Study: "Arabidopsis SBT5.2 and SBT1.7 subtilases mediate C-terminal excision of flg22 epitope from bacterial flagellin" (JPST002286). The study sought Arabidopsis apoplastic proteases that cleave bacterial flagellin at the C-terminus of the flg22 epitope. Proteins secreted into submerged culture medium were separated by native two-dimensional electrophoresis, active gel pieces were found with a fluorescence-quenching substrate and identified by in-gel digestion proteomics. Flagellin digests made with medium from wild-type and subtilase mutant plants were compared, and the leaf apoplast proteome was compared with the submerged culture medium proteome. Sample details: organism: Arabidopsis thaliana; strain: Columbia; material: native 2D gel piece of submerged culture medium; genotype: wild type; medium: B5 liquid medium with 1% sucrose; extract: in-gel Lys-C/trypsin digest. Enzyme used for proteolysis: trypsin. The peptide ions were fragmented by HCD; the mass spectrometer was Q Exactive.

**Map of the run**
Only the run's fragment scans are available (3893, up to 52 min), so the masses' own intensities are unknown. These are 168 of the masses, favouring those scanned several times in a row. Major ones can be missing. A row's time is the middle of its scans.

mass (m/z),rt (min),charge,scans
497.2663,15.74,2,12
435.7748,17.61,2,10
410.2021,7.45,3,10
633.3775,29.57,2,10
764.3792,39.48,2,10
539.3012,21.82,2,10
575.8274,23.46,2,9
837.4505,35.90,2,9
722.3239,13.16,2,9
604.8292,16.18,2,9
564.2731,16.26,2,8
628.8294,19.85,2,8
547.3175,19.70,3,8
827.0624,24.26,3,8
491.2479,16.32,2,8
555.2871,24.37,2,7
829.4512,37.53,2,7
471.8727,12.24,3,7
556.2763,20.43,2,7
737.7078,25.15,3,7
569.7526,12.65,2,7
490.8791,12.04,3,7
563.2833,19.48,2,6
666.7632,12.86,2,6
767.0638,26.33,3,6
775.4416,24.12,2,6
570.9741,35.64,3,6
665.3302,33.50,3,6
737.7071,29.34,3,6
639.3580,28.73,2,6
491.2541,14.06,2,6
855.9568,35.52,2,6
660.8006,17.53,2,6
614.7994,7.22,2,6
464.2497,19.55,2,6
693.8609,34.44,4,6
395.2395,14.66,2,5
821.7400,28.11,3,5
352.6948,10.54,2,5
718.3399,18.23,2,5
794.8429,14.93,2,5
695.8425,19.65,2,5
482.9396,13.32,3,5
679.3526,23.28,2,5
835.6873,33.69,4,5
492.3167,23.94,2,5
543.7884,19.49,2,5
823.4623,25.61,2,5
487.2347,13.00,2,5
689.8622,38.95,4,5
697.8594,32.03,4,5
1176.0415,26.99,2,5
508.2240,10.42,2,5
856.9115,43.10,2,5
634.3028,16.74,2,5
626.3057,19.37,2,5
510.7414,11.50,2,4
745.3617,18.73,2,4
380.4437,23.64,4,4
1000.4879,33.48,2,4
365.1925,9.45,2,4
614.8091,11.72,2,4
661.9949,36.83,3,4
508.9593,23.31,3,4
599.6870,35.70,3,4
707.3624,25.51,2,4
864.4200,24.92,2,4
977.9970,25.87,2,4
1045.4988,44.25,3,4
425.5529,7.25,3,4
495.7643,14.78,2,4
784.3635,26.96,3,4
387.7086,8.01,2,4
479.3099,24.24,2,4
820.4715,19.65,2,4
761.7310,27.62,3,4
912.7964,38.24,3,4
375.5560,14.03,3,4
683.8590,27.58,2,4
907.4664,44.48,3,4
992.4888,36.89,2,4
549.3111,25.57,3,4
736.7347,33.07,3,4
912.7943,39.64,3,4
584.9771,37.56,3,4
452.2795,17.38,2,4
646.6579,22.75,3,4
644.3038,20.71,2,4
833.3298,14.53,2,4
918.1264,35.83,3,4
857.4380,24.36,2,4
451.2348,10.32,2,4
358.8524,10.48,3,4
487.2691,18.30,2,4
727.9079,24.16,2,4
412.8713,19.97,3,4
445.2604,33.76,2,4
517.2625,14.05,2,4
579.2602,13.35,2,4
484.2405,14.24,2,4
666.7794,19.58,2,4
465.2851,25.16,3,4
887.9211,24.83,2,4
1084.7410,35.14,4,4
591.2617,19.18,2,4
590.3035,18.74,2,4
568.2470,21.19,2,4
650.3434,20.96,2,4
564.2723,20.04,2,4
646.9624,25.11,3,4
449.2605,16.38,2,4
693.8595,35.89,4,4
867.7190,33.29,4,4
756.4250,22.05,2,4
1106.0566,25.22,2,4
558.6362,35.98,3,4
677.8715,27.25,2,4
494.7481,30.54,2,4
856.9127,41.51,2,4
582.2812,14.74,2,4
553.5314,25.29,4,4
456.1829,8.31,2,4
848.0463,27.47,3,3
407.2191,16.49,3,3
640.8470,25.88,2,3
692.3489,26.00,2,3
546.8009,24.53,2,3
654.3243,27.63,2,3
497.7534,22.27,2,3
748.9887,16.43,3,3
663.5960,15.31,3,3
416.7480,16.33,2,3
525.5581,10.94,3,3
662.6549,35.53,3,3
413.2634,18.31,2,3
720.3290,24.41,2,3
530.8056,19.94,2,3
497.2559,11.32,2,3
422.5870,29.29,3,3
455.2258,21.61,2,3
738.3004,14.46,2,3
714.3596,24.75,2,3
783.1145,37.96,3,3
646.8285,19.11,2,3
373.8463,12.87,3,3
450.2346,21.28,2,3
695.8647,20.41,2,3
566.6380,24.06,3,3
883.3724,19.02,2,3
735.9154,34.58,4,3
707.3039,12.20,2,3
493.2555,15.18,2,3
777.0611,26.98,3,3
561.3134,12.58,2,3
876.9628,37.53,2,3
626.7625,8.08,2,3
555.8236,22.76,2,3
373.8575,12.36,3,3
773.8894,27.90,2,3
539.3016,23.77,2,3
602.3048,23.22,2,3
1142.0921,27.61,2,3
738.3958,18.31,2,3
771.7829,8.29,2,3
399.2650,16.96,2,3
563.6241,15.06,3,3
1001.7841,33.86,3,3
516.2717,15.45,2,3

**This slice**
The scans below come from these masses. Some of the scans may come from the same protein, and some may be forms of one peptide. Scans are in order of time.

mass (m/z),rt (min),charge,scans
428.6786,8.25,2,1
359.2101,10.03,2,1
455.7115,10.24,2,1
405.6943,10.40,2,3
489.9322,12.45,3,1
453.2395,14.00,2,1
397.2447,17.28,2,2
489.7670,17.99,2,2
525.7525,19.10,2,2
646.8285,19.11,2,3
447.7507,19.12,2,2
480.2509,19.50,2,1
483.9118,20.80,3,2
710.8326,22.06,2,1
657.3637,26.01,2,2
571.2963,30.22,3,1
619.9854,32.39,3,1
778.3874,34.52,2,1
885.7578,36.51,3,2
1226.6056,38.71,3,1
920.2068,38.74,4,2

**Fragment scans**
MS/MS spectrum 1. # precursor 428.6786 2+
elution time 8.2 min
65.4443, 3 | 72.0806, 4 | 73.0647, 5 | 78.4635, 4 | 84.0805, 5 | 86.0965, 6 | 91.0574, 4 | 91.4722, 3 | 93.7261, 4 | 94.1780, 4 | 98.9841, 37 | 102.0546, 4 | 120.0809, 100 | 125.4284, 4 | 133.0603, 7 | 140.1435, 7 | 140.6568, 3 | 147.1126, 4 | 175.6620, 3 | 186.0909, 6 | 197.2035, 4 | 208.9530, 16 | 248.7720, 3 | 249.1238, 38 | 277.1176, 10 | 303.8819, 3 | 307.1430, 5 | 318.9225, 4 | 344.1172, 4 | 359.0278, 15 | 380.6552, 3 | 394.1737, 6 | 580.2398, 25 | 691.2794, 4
What each peak is:
147.1126 → y1
307.1430 → y2
394.1737 → y3
580.2398 → y5
277.1176 → b2
249.1238 → a2
84.0805 → imm(K-NH3)
102.0546 → imm(E)
120.0809 → imm(F)
Best candidate: FEGESC(+57.02)K
Estimated confidence: strong, 90%
Protein: Pectin lyase-like superfamily protein (A0MEE3, Arabidopsis thaliana)

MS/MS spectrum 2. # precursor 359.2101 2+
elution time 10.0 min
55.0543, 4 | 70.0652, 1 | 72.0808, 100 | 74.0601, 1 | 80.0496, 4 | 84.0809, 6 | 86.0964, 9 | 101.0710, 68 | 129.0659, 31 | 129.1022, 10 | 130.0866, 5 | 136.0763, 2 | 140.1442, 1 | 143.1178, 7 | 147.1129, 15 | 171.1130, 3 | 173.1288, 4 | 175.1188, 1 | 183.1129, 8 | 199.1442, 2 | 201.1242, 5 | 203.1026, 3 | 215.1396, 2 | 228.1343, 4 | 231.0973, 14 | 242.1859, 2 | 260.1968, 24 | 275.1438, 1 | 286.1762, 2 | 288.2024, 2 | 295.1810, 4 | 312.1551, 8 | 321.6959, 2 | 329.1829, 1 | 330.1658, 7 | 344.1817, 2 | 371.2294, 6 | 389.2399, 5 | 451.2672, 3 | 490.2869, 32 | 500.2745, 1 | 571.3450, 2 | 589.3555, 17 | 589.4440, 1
What each peak is:
147.1129 → y1
260.1968 → y2
389.2399 → y3
490.2869 → y4
589.3555 → y5
295.1810 → y5²⁺
129.0659 → b2
228.1343 → b3
329.1829 → b4
129.1022 → y1-H2O
130.0866 → y1-NH3
242.1859 → y2-H2O
371.2294 → y3-H2O
571.3450 → y5-H2O
286.1762 → y5-H2O²⁺
321.6959 → y6-H2O²⁺
101.0710 → a2
143.1178 → AV-CO internal
171.1130 → AV internal
173.1288 → VT-CO internal
183.1129 → VT-H2O internal
201.1242 → VT internal
203.1026 → TE-CO internal
231.0973 → TE internal
312.1551 → VTE-H2O internal
330.1658 → VTE internal
344.1817 → TEI internal
72.0808 → imm(V)
74.0601 → imm(T)
84.0809 → imm(K-NH3)
86.0964 → imm(L/I)
Best candidate: GAVTEIK
Estimated confidence: very strong, 99%
Protein: KDEL-tailed cysteine endopeptidase CEP2 (CEP2, Q9STL4, Arabidopsis thaliana)

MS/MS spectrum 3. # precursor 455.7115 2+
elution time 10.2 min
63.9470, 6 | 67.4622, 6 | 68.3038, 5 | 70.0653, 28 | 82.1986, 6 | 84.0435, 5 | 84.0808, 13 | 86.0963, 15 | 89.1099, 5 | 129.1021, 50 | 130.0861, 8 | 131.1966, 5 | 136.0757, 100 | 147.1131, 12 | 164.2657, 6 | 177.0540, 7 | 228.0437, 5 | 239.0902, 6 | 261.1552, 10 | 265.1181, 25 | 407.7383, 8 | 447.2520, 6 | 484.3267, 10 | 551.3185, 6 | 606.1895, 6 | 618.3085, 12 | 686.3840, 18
What each peak is: nothing assigned
Best candidate: no confident match

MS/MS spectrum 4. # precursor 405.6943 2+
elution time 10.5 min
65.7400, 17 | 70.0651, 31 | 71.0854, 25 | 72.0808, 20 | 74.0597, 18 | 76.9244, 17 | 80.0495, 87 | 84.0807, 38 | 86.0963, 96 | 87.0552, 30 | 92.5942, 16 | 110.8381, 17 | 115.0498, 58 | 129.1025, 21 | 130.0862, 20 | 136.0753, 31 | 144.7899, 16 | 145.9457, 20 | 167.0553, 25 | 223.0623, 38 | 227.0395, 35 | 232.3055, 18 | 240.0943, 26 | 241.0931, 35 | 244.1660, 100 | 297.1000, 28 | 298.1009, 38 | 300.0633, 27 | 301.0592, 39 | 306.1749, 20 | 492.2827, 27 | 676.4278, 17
What each peak is:
244.1660 → y2
492.2827 → y4
115.0498 → b2
129.1025 → y1-H2O
130.0862 → y1-NH3
87.0552 → a2
70.0651 → imm(P)
74.0597 → imm(T)
84.0807 → imm(K-NH3)
Best candidate: GGGM(+15.99)TFPK
Estimated confidence: strong, 90%
Protein: Probable protein phosphatase 2C 46 (PP2C46, Q9SD12, Arabidopsis thaliana)

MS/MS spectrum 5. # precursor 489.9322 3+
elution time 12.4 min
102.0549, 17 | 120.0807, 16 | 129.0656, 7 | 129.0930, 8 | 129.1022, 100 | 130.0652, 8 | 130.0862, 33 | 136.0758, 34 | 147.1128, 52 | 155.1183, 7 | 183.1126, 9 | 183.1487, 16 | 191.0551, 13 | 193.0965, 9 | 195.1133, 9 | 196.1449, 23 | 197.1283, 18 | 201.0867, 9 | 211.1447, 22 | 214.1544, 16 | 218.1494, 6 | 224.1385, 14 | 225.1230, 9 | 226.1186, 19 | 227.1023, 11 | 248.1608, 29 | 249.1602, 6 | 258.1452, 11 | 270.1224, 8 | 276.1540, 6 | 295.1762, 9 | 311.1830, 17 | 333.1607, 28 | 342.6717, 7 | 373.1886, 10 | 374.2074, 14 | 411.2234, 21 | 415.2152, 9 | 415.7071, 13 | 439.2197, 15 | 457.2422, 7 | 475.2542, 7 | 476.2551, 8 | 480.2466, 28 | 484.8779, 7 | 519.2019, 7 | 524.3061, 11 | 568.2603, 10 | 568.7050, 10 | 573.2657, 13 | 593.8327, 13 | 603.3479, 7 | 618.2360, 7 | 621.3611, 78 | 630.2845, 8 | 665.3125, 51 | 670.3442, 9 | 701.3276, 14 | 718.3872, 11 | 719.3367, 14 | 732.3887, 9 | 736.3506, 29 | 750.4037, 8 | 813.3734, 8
What each peak is:
147.1128 → y1
248.1608 → y2
411.2234 → y3
524.3061 → y4
621.3611 → y5
311.1830 → y5²⁺
750.4037 → y6
670.3442 → y11²⁺
476.2551 → b4
718.3872 → b6
129.1022 → y1-H2O
130.0862 → y1-NH3
603.3479 → y5-H2O
732.3887 → y6-H2O
183.1126 → b2-NH3
573.2657 → b5-NH3
415.2152 → b7-H2O²⁺
415.7071 → b7-NH3²⁺
374.2074 → PLY internal
475.2542 → PLYT internal
102.0549 → imm(E)
120.0807 → imm(F)
136.0758 → imm(Y)
Best candidate: KAEFNKEPLYTK
Estimated confidence: very strong, 99%
Protein: Probable protein phosphatase 2C 46 (PP2C46, Q9SD12, Arabidopsis thaliana)
Probable second peptide in the scan: QLAPEYEK, charge 2, m/z 489.25; its peaks: y2 276.1540, y3 439.2197, y4 568.2603, y5 665.3125, y6 736.3506

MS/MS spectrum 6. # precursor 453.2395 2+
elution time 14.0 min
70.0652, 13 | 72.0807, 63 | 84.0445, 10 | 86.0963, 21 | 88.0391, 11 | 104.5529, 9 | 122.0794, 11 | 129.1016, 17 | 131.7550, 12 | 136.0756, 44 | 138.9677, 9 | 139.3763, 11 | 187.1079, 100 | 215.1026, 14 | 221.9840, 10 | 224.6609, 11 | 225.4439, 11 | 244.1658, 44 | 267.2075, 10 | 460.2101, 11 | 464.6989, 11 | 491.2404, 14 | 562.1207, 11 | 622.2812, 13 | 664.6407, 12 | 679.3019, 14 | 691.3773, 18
What each peak is:
244.1658 → y2
691.3773 → y6
215.1026 → b2
129.1016 → y1-H2O
88.0391 → a1
187.1079 → a2
70.0652 → imm(P)
72.0807 → imm(V)
84.0445 → imm(Q-NH3)
136.0756 → imm(Y)
Best candidate: DVYQGVPK
Estimated confidence: moderate, 80%
Protein: Vacuolar-processing enzyme gamma-isozyme (At4g32940, Q39119, Arabidopsis thaliana), if the peptide is right

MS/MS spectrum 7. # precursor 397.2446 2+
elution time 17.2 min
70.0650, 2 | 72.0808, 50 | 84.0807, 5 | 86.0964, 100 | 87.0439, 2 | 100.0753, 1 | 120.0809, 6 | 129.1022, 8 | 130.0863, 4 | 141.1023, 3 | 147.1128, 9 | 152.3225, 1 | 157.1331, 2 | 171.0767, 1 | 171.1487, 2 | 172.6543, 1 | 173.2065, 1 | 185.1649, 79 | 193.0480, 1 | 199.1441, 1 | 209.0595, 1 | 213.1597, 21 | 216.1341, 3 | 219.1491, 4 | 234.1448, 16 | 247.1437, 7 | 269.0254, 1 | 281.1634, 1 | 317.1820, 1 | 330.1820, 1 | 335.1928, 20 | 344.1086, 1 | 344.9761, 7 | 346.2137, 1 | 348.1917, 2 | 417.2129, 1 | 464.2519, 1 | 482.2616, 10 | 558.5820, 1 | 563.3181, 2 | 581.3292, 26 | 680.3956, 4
What each peak is:
147.1128 → y1
234.1448 → y2
335.1928 → y3
482.2616 → y4
581.3292 → y5
680.3956 → y6
213.1597 → b2
129.1022 → y1-H2O
130.0863 → y1-NH3
216.1341 → y2-H2O
317.1820 → y3-H2O
464.2519 → y4-H2O
563.3181 → y5-H2O
185.1649 → a2
171.1487 → VV-CO internal
199.1441 → VV internal
219.1491 → VF-CO internal
247.1437 → VF internal
330.1820 → VFT-H2O internal
346.2137 → VVF internal
348.1917 → VFT internal
72.0808 → imm(V)
84.0807 → imm(K-NH3)
86.0964 → imm(L/I)
120.0809 → imm(F)
Best candidate: LVVFTSK
Estimated confidence: very strong, 99%
Protein: MAP3K-like protein kinase (C7A10.410, O23190, Arabidopsis thaliana)

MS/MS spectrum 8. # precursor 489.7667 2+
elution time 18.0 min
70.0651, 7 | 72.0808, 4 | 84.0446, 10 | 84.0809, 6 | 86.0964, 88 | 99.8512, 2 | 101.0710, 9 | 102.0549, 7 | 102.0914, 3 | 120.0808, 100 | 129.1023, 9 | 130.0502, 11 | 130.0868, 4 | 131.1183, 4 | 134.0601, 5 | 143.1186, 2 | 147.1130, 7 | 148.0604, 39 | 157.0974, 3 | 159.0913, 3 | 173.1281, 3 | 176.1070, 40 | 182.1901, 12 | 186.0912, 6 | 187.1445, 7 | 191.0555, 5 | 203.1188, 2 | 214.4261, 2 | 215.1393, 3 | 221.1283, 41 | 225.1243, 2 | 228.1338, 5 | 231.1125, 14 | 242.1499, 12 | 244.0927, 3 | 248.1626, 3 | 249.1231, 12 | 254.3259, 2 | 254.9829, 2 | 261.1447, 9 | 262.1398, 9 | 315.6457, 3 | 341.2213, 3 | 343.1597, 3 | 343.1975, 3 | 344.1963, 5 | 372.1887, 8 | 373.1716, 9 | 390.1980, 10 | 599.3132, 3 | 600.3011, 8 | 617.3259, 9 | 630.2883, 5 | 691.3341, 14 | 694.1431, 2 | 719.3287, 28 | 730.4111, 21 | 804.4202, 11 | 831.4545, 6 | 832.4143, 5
What each peak is:
147.1130 → y1
262.1398 → y2
390.1980 → y3
617.3259 → y5
730.4111 → y6
831.4545 → y7
249.1231 → b2
832.4143 → b7
129.1023 → y1-H2O
130.0868 → y1-NH3
372.1887 → y3-H2O
373.1716 → y3-NH3
599.3132 → y5-H2O
600.3011 → y5-NH3
231.1125 → b2-H2O
344.1963 → b3-H2O
221.1283 → a2
804.4202 → a7
187.1445 → TL-CO internal
215.1393 → TL internal
228.1338 → QV internal
242.1499 → LQ internal
244.0927 → QD internal
341.2213 → LQV internal
343.1597 → VQD internal
343.1975 → TLQ internal
72.0808 → imm(V)
84.0446 → imm(Q-NH3)
84.0809 → imm(K-NH3)
86.0964 → imm(L/I)
101.0710 → imm(Q)
120.0808 → imm(F)
Best candidate: FTLQVQDK
Estimated confidence: very strong, 99%
Protein: Jacalin-related lectin 34 (JAL34, O04310, Arabidopsis thaliana) (or a close relative)

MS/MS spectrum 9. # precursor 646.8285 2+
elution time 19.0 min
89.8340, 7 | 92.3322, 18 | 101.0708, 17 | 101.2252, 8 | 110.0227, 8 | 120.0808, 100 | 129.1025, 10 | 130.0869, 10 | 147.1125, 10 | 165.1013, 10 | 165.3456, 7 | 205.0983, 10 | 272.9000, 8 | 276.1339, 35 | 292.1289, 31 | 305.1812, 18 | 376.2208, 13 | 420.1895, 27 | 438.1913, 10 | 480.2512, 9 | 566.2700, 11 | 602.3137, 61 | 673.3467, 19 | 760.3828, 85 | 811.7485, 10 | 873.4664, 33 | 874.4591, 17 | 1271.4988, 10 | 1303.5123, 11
What each peak is:
147.1125 → y1
305.1812 → y3
376.2208 → y4
602.3137 → y6
673.3467 → y7
760.3828 → y8
873.4664 → y9
292.1289 → b3
420.1895 → b4
129.1025 → y1-H2O
130.0869 → y1-NH3
205.0983 → GF internal
276.1339 → FQ internal
101.0708 → imm(Q)
120.0808 → imm(F)
Best candidate: SGFQISAPEATGK
Estimated confidence: very strong, 99%
Protein: Jacalin-related lectin 34 (JAL34, O04310, Arabidopsis thaliana)

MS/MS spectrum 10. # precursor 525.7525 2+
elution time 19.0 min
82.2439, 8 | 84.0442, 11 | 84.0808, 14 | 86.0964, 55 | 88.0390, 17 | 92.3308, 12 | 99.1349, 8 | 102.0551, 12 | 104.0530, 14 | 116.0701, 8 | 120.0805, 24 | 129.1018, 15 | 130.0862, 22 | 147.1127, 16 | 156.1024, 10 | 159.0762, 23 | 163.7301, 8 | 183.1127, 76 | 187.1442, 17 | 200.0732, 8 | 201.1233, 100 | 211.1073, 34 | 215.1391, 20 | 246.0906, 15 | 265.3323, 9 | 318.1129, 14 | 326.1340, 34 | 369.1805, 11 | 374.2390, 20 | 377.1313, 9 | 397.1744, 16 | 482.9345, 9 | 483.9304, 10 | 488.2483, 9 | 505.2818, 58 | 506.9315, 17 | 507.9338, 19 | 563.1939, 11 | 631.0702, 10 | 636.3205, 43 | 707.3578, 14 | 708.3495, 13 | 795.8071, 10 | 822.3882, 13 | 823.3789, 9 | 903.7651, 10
What each peak is:
147.1127 → y1
374.2390 → y3
505.2818 → y4
636.3205 → y5
707.3578 → y6
822.3882 → y7
129.1018 → y1-H2O
130.0862 → y1-NH3
488.2483 → y4-NH3
211.1073 → b2-H2O
326.1340 → b3-H2O
397.1744 → b4-H2O
102.0551 → a1
201.1233 → a2
246.0906 → MN internal
318.1129 → DAM internal
377.1313 → MMN internal
84.0442 → imm(E-H2O)
84.0808 → imm(K-NH3)
86.0964 → imm(L/I)
88.0390 → imm(D)
104.0530 → imm(M)
Best candidate: EVDAMMNIK
Estimated confidence: very strong, 99%
Protein: LRR receptor-like serine/threonine-protein kinase IOS1 (IOS1, Q9C8I6, Arabidopsis thaliana)

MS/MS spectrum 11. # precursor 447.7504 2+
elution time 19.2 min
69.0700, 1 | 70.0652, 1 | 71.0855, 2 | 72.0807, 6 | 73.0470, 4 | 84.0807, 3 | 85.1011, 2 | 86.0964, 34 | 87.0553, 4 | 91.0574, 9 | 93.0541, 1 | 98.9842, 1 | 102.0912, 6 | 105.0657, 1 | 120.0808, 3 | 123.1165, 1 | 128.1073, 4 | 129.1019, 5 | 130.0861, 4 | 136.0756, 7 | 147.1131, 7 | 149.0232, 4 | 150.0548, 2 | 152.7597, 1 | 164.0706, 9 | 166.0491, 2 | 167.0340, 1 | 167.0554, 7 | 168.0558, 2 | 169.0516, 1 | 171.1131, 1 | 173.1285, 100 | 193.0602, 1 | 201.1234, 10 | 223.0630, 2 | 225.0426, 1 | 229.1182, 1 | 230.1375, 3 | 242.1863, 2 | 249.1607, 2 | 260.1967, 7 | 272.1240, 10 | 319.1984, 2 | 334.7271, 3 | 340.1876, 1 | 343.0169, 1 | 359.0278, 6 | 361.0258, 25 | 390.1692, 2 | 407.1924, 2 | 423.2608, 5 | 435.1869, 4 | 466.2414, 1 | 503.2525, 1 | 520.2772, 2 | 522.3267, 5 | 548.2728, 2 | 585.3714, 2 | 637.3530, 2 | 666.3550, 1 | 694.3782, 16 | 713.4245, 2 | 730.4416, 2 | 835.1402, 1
What each peak is:
147.1131 → y1
260.1967 → y2
423.2608 → y3
522.3267 → y4
637.3530 → y5
694.3782 → y6
201.1234 → b2
129.1019 → y1-H2O
130.0861 → y1-NH3
242.1863 → y2-H2O
173.1285 → a2
171.1131 → IG internal
272.1240 → GDV internal
435.1869 → GDVY internal
72.0807 → imm(V)
84.0807 → imm(K-NH3)
86.0964 → imm(L/I)
136.0756 → imm(Y)
Best candidate: SIGDVYLK
Estimated confidence: very strong, 99%
Protein: Probable protein phosphatase 2C 46 (PP2C46, Q9SD12, Arabidopsis thaliana) (or a close relative)

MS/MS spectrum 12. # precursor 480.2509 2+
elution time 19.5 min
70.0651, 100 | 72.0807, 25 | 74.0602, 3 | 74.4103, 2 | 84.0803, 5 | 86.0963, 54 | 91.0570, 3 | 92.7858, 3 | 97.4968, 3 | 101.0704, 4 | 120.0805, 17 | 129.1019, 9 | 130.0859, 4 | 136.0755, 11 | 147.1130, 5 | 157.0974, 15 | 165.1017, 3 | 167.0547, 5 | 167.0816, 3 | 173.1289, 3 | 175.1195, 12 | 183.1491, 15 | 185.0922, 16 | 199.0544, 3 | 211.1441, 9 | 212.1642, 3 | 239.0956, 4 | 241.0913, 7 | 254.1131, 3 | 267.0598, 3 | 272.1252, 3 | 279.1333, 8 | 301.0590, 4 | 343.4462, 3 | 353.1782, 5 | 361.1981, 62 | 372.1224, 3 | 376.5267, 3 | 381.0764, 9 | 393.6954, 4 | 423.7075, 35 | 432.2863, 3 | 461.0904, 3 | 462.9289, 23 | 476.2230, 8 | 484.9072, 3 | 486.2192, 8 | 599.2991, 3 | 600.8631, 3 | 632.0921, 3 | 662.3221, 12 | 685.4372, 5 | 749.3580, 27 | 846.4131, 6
What each peak is:
175.1195 → y1
361.1981 → y2
476.2230 → y3
662.3221 → y5
749.3580 → y6
846.4131 → y7
423.7075 → y7²⁺
211.1441 → b2
599.2991 → b6
183.1491 → a2
157.0974 → PS-CO internal
167.0816 → PS-H2O internal
185.0922 → PS internal
254.1131 → PSS-H2O internal
272.1252 → PSS internal
486.2192 → PSSVD internal
70.0651 → imm(P)
72.0807 → imm(V)
86.0963 → imm(L/I)
Best candidate: LPSSVDWR
Estimated confidence: very strong, 99%
Protein: KDEL-tailed cysteine endopeptidase CEP2 (CEP2, Q9STL4, Arabidopsis thaliana)

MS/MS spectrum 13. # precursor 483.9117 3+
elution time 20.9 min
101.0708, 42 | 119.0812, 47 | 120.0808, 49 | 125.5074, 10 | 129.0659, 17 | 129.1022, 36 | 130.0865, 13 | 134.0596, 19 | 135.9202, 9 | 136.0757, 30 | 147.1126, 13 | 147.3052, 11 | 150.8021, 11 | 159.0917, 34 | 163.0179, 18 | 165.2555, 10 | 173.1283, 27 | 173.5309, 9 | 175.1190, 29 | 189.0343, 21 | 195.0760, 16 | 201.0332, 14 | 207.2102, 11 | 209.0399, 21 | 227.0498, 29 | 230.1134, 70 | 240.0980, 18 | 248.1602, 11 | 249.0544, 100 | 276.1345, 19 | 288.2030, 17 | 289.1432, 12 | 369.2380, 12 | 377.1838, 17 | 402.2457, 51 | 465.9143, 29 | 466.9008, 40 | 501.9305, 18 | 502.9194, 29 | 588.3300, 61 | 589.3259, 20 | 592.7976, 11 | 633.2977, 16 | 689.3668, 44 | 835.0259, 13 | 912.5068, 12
What each peak is:
175.1190 → y1
288.2030 → y2
402.2457 → y3
588.3300 → y4
689.3668 → y5
230.1134 → b2
377.1838 → b3
633.2977 → b5
101.0708 → imm(Q)
120.0808 → imm(F)
159.0917 → imm(W)
Best candidate: TQFQQQTWNLR
Estimated confidence: very strong, 99%
Protein: LRR receptor-like serine/threonine-protein kinase IOS1 (IOS1, Q9C8I6, Arabidopsis thaliana)

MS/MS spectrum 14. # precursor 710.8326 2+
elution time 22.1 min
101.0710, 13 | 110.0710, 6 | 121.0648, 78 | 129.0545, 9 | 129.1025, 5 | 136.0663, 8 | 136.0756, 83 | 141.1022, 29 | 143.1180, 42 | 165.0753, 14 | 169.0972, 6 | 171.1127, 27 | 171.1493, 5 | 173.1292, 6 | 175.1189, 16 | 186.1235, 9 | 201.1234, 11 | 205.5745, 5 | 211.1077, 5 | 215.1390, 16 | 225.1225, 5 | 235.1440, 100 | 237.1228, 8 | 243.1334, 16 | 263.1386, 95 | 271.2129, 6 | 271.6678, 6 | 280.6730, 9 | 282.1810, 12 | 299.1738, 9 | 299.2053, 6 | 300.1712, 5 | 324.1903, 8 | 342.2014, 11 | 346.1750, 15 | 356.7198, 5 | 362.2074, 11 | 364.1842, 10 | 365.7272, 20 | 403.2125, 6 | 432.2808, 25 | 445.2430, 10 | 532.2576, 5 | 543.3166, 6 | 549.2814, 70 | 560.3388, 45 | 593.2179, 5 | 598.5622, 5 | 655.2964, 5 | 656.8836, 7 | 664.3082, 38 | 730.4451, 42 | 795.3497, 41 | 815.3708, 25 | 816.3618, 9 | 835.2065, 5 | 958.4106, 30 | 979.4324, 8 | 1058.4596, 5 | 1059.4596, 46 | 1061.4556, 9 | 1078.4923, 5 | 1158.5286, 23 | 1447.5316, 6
What each peak is: nothing assigned
Best candidate: unidentified

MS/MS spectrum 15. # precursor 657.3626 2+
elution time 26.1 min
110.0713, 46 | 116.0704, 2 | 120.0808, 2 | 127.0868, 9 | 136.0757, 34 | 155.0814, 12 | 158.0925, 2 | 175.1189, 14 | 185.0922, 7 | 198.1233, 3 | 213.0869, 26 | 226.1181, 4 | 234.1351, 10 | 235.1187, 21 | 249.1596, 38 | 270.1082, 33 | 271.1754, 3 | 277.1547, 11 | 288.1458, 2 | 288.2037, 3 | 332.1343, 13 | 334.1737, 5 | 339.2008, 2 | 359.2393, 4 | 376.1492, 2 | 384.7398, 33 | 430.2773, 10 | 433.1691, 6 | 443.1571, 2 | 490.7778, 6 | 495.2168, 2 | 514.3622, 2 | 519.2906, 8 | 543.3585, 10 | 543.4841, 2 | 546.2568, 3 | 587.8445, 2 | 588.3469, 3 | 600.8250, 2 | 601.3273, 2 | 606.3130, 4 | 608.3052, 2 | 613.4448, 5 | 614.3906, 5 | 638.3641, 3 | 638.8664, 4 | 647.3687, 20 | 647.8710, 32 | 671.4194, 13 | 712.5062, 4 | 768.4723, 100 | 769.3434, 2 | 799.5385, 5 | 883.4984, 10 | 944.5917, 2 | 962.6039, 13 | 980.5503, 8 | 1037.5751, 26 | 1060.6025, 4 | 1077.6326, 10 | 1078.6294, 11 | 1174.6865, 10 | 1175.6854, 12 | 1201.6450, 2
What each peak is:
175.1189 → y1
288.2037 → y2
359.2393 → y3
430.2773 → y4
543.3585 → y5
614.3906 → y6
671.4194 → y7
768.4723 → y8
384.7398 → y8²⁺
883.4984 → y9
980.5503 → y10
490.7778 → y10²⁺
1037.5751 → y11
519.2906 → y11²⁺
600.8250 → y12²⁺
277.1547 → b2
334.1737 → b3
546.2568 → b5
158.0925 → y1-NH3
271.1754 → y2-NH3
249.1596 → a2
127.0868 → GP-CO internal
155.0814 → GP internal
185.0922 → PD-CO internal
213.0869 → PD internal
226.1181 → PGA internal
270.1082 → GPD internal
339.2008 → PGAL internal
433.1691 → YGPD internal
136.0757 → imm(Y)
601.3273 → y12²⁺ iso1
Best candidate: LYGPDPGALAALR
Estimated confidence: very strong, 99%
Protein: Glucan endo-1,3-beta-glucosidase, acidic isoform (BG2, P33157, Arabidopsis thaliana)

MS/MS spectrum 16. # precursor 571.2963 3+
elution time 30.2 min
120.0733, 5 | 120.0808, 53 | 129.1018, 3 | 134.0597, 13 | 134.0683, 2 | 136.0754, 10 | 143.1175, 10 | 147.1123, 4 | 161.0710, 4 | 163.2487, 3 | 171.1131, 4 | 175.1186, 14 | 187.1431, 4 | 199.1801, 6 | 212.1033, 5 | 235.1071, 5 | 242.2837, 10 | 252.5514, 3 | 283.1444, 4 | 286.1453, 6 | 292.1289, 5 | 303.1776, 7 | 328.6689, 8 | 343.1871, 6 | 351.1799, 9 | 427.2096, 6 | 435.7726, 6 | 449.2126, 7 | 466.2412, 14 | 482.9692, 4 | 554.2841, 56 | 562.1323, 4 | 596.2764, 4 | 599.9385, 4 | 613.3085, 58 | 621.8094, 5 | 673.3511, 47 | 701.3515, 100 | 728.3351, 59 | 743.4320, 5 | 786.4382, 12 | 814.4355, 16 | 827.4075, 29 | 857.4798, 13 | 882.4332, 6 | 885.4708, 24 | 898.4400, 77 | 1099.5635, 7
What each peak is:
175.1186 → y1
303.1776 → y2
466.2412 → y3
613.3085 → y4
728.3351 → y5
827.4075 → y6
898.4400 → y7
343.1871 → b2
554.2841 → b4
701.3515 → b5
351.1799 → b5²⁺
814.4355 → b6
885.4708 → b7
1099.5635 → b9
449.2126 → y3-NH3
596.2764 → y4-NH3
786.4382 → a6
857.4798 → a7
143.1175 → AV-CO internal
171.1131 → AV internal
212.1033 → PN internal
292.1289 → YQ internal
120.0808 → imm(F)
136.0754 → imm(Y)
Best candidate: RWPNFIAVDFYQR
Estimated confidence: very strong, 99%
Protein: MAP3K-like protein kinase (C7A10.410, O23190, Arabidopsis thaliana)

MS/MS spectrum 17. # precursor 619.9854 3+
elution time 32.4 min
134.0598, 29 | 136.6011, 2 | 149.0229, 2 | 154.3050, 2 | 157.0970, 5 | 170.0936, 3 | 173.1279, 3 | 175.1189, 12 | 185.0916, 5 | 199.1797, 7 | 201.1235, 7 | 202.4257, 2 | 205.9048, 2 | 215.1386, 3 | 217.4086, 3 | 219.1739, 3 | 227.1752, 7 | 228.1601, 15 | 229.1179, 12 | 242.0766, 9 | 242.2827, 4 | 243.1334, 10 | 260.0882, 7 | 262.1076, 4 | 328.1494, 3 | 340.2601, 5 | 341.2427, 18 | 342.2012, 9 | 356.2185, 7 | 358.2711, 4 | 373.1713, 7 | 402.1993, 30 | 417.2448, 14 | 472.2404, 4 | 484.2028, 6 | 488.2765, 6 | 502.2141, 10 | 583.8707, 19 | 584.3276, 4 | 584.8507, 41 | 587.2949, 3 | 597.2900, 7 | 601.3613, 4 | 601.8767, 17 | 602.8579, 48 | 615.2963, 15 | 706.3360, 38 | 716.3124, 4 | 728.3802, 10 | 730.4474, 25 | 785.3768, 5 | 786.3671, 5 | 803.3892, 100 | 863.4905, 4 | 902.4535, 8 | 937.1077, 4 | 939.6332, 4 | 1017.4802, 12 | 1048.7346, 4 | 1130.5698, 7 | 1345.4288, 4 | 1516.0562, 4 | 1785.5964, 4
What each peak is:
175.1189 → y1
417.2448 → y3
706.3360 → y6
803.3892 → y7
402.1993 → y7²⁺
902.4535 → y8
1017.4802 → y9
1130.5698 → y10
260.0882 → b3
373.1713 → b4
502.2141 → b5
615.2963 → b6
728.3802 → b7
785.3768 → y7-H2O
786.3671 → y7-NH3
242.0766 → b3-H2O
484.2028 → b5-H2O
597.2900 → b6-H2O
157.0970 → PS-CO internal
185.0916 → PS internal
199.1797 → LI-CO internal
201.1235 → DI-CO internal
215.1386 → IE-CO internal
227.1752 → LI internal
229.1179 → DI internal
243.1334 → IE internal
340.2601 → LIL internal
342.2012 → ILD internal
356.2185 → IEL internal
Best candidate: GSDIELILDVPSSDLER
Estimated confidence: very strong, 99%
Protein: Glucan endo-1,3-beta-glucosidase, acidic isoform (BG2, P33157, Arabidopsis thaliana)

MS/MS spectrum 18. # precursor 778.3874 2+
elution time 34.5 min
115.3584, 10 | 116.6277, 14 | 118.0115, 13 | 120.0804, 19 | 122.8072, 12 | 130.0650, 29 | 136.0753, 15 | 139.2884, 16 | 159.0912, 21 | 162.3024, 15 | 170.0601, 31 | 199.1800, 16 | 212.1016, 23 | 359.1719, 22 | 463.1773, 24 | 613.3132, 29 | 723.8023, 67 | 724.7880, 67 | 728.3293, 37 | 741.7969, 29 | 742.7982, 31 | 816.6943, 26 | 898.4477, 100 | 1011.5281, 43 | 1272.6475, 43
What each peak is:
613.3132 → y4
898.4477 → y7
1011.5281 → y8
1272.6475 → y10
359.1719 → PNF internal
120.0804 → imm(F)
136.0753 → imm(Y)
159.0912 → imm(W)
Best candidate: WPNFIAVDFYQR
Estimated confidence: strong, 90%
Protein: MAP3K-like protein kinase (C7A10.410, O23190, Arabidopsis thaliana)

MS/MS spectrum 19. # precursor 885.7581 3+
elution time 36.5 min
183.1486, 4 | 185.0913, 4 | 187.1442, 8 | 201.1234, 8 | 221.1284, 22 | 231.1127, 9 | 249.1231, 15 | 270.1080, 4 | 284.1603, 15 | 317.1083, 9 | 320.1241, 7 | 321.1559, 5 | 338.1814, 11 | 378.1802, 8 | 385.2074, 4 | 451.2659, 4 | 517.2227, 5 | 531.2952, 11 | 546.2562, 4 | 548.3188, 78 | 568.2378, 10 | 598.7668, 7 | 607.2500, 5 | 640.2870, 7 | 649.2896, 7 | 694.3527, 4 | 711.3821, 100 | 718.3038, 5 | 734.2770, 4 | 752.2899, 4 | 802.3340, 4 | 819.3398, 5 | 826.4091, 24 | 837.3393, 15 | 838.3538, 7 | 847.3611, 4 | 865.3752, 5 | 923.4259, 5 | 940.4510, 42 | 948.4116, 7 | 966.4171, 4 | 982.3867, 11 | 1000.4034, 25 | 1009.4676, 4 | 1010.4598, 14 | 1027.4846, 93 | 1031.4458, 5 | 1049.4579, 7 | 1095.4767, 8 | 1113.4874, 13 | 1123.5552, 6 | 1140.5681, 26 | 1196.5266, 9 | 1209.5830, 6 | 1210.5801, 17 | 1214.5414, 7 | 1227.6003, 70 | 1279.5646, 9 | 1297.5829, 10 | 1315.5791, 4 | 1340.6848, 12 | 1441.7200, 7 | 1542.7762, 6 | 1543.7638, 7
What each peak is:
338.1814 → y2
451.2659 → y3
548.3188 → y4
711.3821 → y5
826.4091 → y6
940.4510 → y7
1027.4846 → y8
1140.5681 → y9
1227.6003 → y10
1340.6848 → y11
1441.7200 → y12
1542.7762 → y13
249.1231 → b2
568.2378 → b5
837.3393 → b8
1000.4034 → b9
1113.4874 → b10
1214.5414 → b11
1315.5791 → b12
321.1559 → y2-NH3
531.2952 → y4-NH3
694.3527 → y5-NH3
923.4259 → y7-NH3
1009.4676 → y8-H2O
1010.4598 → y8-NH3
1209.5830 → y10-H2O
1210.5801 → y10-NH3
231.1127 → b2-H2O
378.1802 → b3-H2O
607.2500 → b6-H2O
982.3867 → b9-H2O
1095.4767 → b10-H2O
1196.5266 → b11-H2O
1297.5829 → b12-H2O
221.1284 → a2
201.1234 → IS internal
270.1080 → DGP internal
317.1083 → SND internal
320.1241 → FGD internal
Best candidate: FTFGDGPDYLTTISLSNDYPIYR
Estimated confidence: very strong, 99%
Protein: Kunitz trypsin inhibitor 7 (KTI7, Q9M8Y9, Arabidopsis thaliana)

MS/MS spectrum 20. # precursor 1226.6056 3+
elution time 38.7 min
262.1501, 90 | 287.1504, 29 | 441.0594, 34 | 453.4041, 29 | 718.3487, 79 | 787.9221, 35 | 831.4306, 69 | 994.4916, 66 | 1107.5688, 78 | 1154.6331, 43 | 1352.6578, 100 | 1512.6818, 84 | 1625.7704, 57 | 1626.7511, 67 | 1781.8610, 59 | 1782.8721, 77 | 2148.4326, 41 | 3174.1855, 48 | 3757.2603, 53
What each peak is:
262.1501 → y2
718.3487 → y7
831.4306 → y8
994.4916 → y9
1107.5688 → y10
1352.6578 → y13
1512.6818 → y14
1625.7704 → y15
1781.8610 → y17
287.1504 → a2
1782.8721 → y17 iso1
Best candidate: QWPTKPQIAAVGSC(+57.02)C(+57.02)LVGVIC(+57.02)GGMLYIANVGDSR
Estimated confidence: strong, 90%
Protein: Probable protein phosphatase 2C 46 (PP2C46, Q9SD12, Arabidopsis thaliana)

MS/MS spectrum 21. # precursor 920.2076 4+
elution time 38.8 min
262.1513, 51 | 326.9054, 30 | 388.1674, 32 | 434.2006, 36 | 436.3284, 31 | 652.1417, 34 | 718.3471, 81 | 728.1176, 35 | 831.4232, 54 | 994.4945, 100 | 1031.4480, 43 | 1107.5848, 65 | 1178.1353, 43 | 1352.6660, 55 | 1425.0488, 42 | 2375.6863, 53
The same neutral mass as scan 20, at another charge and at about the same time. The peaks in common include that scan's y2, y7, y8, y9, y10 and y13.
What each peak is:
262.1513 → y2
434.2006 → y4
718.3471 → y7
831.4232 → y8
994.4945 → y9
1107.5848 → y10
1352.6660 → y13
388.1674 → IC(+57.02)GG internal
Best candidate: QWPTKPQIAAVGSC(+57.02)C(+57.02)LVGVIC(+57.02)GGMLYIANVGDSR
Estimated confidence: weak, 60%
Protein: Probable protein phosphatase 2C 46 (PP2C46, Q9SD12, Arabidopsis thaliana), if the peptide is right

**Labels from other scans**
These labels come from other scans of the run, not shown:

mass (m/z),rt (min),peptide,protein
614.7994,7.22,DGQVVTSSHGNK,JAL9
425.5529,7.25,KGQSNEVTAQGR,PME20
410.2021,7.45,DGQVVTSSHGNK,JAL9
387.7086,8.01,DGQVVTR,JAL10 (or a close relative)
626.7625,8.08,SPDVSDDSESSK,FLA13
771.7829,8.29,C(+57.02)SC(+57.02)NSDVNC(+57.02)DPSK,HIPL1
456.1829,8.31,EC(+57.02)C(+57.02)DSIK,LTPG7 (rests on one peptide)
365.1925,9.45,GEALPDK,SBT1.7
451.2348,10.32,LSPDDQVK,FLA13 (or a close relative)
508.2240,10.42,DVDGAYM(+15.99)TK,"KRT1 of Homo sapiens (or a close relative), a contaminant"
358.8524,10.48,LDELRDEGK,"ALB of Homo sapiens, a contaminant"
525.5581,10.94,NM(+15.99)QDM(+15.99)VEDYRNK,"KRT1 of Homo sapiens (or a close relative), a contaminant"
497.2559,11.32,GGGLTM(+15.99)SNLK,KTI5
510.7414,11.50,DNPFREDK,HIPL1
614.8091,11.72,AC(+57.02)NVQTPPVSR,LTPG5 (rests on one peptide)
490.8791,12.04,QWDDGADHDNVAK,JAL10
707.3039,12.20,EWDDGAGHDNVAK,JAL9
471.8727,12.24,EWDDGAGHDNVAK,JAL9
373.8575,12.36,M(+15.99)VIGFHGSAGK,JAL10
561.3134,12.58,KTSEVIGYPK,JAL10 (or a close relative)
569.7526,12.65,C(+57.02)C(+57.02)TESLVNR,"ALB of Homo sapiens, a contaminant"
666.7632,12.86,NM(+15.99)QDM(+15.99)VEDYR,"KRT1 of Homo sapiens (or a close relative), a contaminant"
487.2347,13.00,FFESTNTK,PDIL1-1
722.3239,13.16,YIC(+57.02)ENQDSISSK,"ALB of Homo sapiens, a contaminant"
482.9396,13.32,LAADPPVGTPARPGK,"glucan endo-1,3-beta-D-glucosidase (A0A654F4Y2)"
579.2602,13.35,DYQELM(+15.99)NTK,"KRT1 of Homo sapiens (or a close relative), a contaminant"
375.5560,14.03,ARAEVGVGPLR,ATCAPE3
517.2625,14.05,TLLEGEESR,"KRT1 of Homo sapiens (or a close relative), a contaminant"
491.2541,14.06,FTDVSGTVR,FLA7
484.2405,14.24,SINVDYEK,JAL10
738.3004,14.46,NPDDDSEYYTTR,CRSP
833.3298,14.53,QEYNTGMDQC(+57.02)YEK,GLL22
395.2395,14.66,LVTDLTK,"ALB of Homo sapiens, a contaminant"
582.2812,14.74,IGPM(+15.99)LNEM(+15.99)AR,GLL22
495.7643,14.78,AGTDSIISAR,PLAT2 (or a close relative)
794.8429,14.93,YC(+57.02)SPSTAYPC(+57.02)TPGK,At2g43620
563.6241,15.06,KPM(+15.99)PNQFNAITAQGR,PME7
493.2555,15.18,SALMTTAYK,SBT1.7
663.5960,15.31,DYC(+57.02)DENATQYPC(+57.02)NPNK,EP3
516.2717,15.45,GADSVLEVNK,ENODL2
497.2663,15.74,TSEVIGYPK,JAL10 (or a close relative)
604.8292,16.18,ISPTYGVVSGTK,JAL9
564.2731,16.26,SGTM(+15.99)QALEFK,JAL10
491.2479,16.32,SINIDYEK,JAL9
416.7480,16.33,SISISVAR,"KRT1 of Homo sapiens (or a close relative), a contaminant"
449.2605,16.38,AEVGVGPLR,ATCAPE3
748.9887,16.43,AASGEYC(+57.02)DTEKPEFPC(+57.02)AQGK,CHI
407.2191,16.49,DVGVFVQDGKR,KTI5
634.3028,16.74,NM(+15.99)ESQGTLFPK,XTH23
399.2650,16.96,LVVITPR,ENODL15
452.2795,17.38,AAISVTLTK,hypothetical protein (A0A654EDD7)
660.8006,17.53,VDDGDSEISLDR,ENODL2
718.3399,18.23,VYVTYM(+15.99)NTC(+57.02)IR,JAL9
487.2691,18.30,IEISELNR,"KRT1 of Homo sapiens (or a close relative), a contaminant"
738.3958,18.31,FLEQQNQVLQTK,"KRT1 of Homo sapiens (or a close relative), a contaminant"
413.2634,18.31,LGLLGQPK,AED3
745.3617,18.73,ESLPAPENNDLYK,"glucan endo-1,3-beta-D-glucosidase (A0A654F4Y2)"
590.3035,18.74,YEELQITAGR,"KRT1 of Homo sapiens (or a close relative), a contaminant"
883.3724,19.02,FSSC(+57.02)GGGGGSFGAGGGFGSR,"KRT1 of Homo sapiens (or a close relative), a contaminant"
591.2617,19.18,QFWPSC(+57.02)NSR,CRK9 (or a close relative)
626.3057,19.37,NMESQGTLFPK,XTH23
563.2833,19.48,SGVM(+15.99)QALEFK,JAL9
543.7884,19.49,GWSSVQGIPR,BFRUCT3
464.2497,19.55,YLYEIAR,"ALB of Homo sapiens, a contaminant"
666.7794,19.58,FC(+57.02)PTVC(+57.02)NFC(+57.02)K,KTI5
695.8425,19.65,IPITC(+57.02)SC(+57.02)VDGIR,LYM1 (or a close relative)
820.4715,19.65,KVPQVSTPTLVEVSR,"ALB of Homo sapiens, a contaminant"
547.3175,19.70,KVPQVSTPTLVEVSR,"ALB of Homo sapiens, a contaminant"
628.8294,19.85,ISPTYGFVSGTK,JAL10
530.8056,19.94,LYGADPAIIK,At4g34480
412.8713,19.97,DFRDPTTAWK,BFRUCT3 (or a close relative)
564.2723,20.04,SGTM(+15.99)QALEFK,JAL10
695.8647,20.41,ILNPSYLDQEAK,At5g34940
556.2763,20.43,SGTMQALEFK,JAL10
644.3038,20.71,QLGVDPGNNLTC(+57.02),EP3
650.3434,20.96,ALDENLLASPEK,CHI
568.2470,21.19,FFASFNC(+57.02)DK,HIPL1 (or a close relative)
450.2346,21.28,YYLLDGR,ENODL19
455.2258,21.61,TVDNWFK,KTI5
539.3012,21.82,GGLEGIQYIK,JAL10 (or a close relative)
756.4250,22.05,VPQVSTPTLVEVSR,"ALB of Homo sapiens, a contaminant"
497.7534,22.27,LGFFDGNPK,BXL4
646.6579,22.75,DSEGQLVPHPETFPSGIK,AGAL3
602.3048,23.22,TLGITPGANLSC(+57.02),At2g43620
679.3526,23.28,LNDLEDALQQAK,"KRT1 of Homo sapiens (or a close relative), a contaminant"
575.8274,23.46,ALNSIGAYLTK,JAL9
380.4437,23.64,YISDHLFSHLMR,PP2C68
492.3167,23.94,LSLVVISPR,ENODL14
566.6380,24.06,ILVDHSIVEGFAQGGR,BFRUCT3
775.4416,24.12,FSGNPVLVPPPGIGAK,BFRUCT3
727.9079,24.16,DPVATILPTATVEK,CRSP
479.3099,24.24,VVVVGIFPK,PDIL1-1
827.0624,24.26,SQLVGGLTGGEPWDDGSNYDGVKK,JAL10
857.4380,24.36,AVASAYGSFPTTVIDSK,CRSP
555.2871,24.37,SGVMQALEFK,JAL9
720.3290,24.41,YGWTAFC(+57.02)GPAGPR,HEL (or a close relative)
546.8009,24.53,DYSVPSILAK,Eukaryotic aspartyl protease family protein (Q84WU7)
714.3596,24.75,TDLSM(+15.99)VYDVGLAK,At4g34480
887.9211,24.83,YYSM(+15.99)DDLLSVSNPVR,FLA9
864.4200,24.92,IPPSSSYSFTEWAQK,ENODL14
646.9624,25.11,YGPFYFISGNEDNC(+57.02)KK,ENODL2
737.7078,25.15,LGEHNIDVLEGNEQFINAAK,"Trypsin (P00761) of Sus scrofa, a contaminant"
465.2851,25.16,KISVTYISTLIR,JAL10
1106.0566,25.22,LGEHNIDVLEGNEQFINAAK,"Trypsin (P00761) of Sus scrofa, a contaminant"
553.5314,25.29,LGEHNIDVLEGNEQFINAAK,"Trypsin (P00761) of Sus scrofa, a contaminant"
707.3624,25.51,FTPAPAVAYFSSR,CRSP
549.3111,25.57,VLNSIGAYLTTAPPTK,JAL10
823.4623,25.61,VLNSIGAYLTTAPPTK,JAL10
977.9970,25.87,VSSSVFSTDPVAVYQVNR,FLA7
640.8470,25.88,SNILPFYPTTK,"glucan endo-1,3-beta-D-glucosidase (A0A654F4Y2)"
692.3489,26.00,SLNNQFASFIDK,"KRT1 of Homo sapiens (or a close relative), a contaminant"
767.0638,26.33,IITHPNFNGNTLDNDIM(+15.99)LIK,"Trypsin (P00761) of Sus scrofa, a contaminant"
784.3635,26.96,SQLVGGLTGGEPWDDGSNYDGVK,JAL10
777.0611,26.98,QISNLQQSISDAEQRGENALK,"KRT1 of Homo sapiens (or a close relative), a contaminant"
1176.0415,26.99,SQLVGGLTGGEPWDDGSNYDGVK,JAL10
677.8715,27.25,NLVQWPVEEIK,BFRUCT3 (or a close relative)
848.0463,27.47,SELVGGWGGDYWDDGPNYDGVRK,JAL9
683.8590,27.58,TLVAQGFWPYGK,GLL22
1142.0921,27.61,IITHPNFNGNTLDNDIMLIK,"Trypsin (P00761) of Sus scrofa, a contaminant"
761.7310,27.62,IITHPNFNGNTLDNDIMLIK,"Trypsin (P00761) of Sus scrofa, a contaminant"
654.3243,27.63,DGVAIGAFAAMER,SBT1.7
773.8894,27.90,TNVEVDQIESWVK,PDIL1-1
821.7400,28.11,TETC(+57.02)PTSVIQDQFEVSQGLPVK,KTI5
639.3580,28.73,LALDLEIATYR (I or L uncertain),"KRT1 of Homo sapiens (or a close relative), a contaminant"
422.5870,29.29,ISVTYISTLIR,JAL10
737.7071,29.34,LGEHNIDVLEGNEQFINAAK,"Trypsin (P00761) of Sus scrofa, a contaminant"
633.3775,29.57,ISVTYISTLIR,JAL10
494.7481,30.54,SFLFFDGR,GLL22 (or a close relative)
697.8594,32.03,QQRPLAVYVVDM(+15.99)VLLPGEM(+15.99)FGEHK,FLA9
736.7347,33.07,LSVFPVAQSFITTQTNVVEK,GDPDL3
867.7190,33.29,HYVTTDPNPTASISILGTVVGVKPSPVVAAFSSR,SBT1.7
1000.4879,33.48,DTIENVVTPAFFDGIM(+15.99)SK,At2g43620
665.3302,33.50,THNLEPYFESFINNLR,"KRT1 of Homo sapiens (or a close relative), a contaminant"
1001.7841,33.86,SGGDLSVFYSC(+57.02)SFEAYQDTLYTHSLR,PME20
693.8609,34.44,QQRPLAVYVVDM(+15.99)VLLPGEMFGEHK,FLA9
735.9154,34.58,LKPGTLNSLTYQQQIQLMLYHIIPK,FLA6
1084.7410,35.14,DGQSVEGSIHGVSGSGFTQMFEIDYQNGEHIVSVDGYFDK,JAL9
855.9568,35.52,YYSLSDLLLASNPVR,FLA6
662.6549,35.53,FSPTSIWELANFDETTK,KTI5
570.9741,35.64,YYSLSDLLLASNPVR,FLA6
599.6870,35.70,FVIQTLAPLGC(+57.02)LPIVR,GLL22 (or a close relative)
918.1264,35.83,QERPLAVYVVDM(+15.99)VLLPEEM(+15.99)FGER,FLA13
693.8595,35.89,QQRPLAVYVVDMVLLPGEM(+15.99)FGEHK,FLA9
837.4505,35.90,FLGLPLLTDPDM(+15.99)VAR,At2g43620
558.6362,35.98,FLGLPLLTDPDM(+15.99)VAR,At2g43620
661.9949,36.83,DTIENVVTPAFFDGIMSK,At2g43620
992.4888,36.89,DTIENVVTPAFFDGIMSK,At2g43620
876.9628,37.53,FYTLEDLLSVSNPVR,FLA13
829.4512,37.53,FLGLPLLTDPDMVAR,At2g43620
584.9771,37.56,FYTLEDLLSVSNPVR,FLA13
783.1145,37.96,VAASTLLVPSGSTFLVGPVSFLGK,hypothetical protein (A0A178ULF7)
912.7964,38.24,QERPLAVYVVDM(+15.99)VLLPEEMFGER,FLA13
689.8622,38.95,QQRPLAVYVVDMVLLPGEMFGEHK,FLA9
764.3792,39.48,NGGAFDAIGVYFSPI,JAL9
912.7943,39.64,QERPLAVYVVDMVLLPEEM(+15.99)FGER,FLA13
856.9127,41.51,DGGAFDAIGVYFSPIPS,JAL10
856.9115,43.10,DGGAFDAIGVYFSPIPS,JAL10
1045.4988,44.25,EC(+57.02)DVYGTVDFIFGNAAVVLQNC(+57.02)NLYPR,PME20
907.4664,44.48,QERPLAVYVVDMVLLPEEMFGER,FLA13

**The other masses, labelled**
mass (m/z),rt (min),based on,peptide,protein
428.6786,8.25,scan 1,FEGESC(+57.02)K,Pectin lyase-like superfamily protein (A0MEE3)
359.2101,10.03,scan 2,GAVTEIK,CEP2
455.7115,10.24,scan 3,not assigned,-
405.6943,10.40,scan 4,GGGM(+15.99)TFPK,PP2C46
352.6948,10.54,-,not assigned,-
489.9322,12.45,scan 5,KAEFNKEPLYTK,PP2C46
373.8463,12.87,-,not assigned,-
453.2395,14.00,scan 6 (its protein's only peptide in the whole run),DVYQGVPK (uncertain),"At4g32940, if the peptide is right (rests on one peptide)"
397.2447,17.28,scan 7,LVVFTSK,C7A10.410
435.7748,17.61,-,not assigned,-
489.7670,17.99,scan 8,FTLQVQDK,JAL34 (or a close relative)
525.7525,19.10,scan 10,EVDAMMNIK,IOS1
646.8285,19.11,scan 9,SGFQISAPEATGK,JAL34
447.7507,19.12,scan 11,SIGDVYLK,PP2C46 (or a close relative)
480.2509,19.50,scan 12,LPSSVDWR,CEP2
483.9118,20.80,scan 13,TQFQQQTWNLR,IOS1
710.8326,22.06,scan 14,not assigned,-
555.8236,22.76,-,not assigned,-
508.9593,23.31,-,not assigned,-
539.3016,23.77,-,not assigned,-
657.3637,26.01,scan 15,LYGPDPGALAALR,BG2
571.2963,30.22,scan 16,RWPNFIAVDFYQR,C7A10.410
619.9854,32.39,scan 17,GSDIELILDVPSSDLER,BG2
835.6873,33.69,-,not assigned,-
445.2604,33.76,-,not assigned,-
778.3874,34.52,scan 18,WPNFIAVDFYQR,C7A10.410
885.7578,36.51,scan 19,FTFGDGPDYLTTISLSNDYPIYR,KTI7
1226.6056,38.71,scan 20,QWPTKPQIAAVGSC(+57.02)C(+57.02)LVGVIC(+57.02)GGMLYIANVGDSR,PP2C46
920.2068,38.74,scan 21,QWPTKPQIAAVGSC(+57.02)C(+57.02)LVGVIC(+57.02)GGMLYIANVGDSR (uncertain),"PP2C46, if the peptide is right"

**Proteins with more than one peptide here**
- Scans 2 and 12: 2 peptides of KDEL-tailed cysteine endopeptidase CEP2 (CEP2, Q9STL4, Arabidopsis thaliana). These scans cover residues 128-135 and 138-144 of its 361 residues.
- Scans 4, 5, 11 and 20: 4 peptides of Probable protein phosphatase 2C 46 (PP2C46, Q9SD12, Arabidopsis thaliana). These scans cover residues 136-169, 231-250 and 370-377 of its 379 residues. 1 of the peptides could also come from a close relative. Scan 21 may belong here too.
- Scans 7, 16 and 18: 3 peptides of MAP3K-like protein kinase (C7A10.410, O23190, Arabidopsis thaliana). These scans cover residues 533-539 and 623-635 of its 799 residues.
- Scans 8 and 9: 2 peptides of Jacalin-related lectin 34 (JAL34, O04310, Arabidopsis thaliana). These scans cover residues 93-105 and 366-373 of its 705 residues. 1 of the peptides could also come from a close relative.
- Scans 10 and 13: 2 peptides of LRR receptor-like serine/threonine-protein kinase IOS1 (IOS1, Q9C8I6, Arabidopsis thaliana). These scans cover residues 72-82 and 365-373 of its 894 residues.
- Scans 15 and 17: 2 peptides of Glucan endo-1,3-beta-glucosidase, acidic isoform (BG2, P33157, Arabidopsis thaliana). These scans cover residues 63-92 of its 339 residues.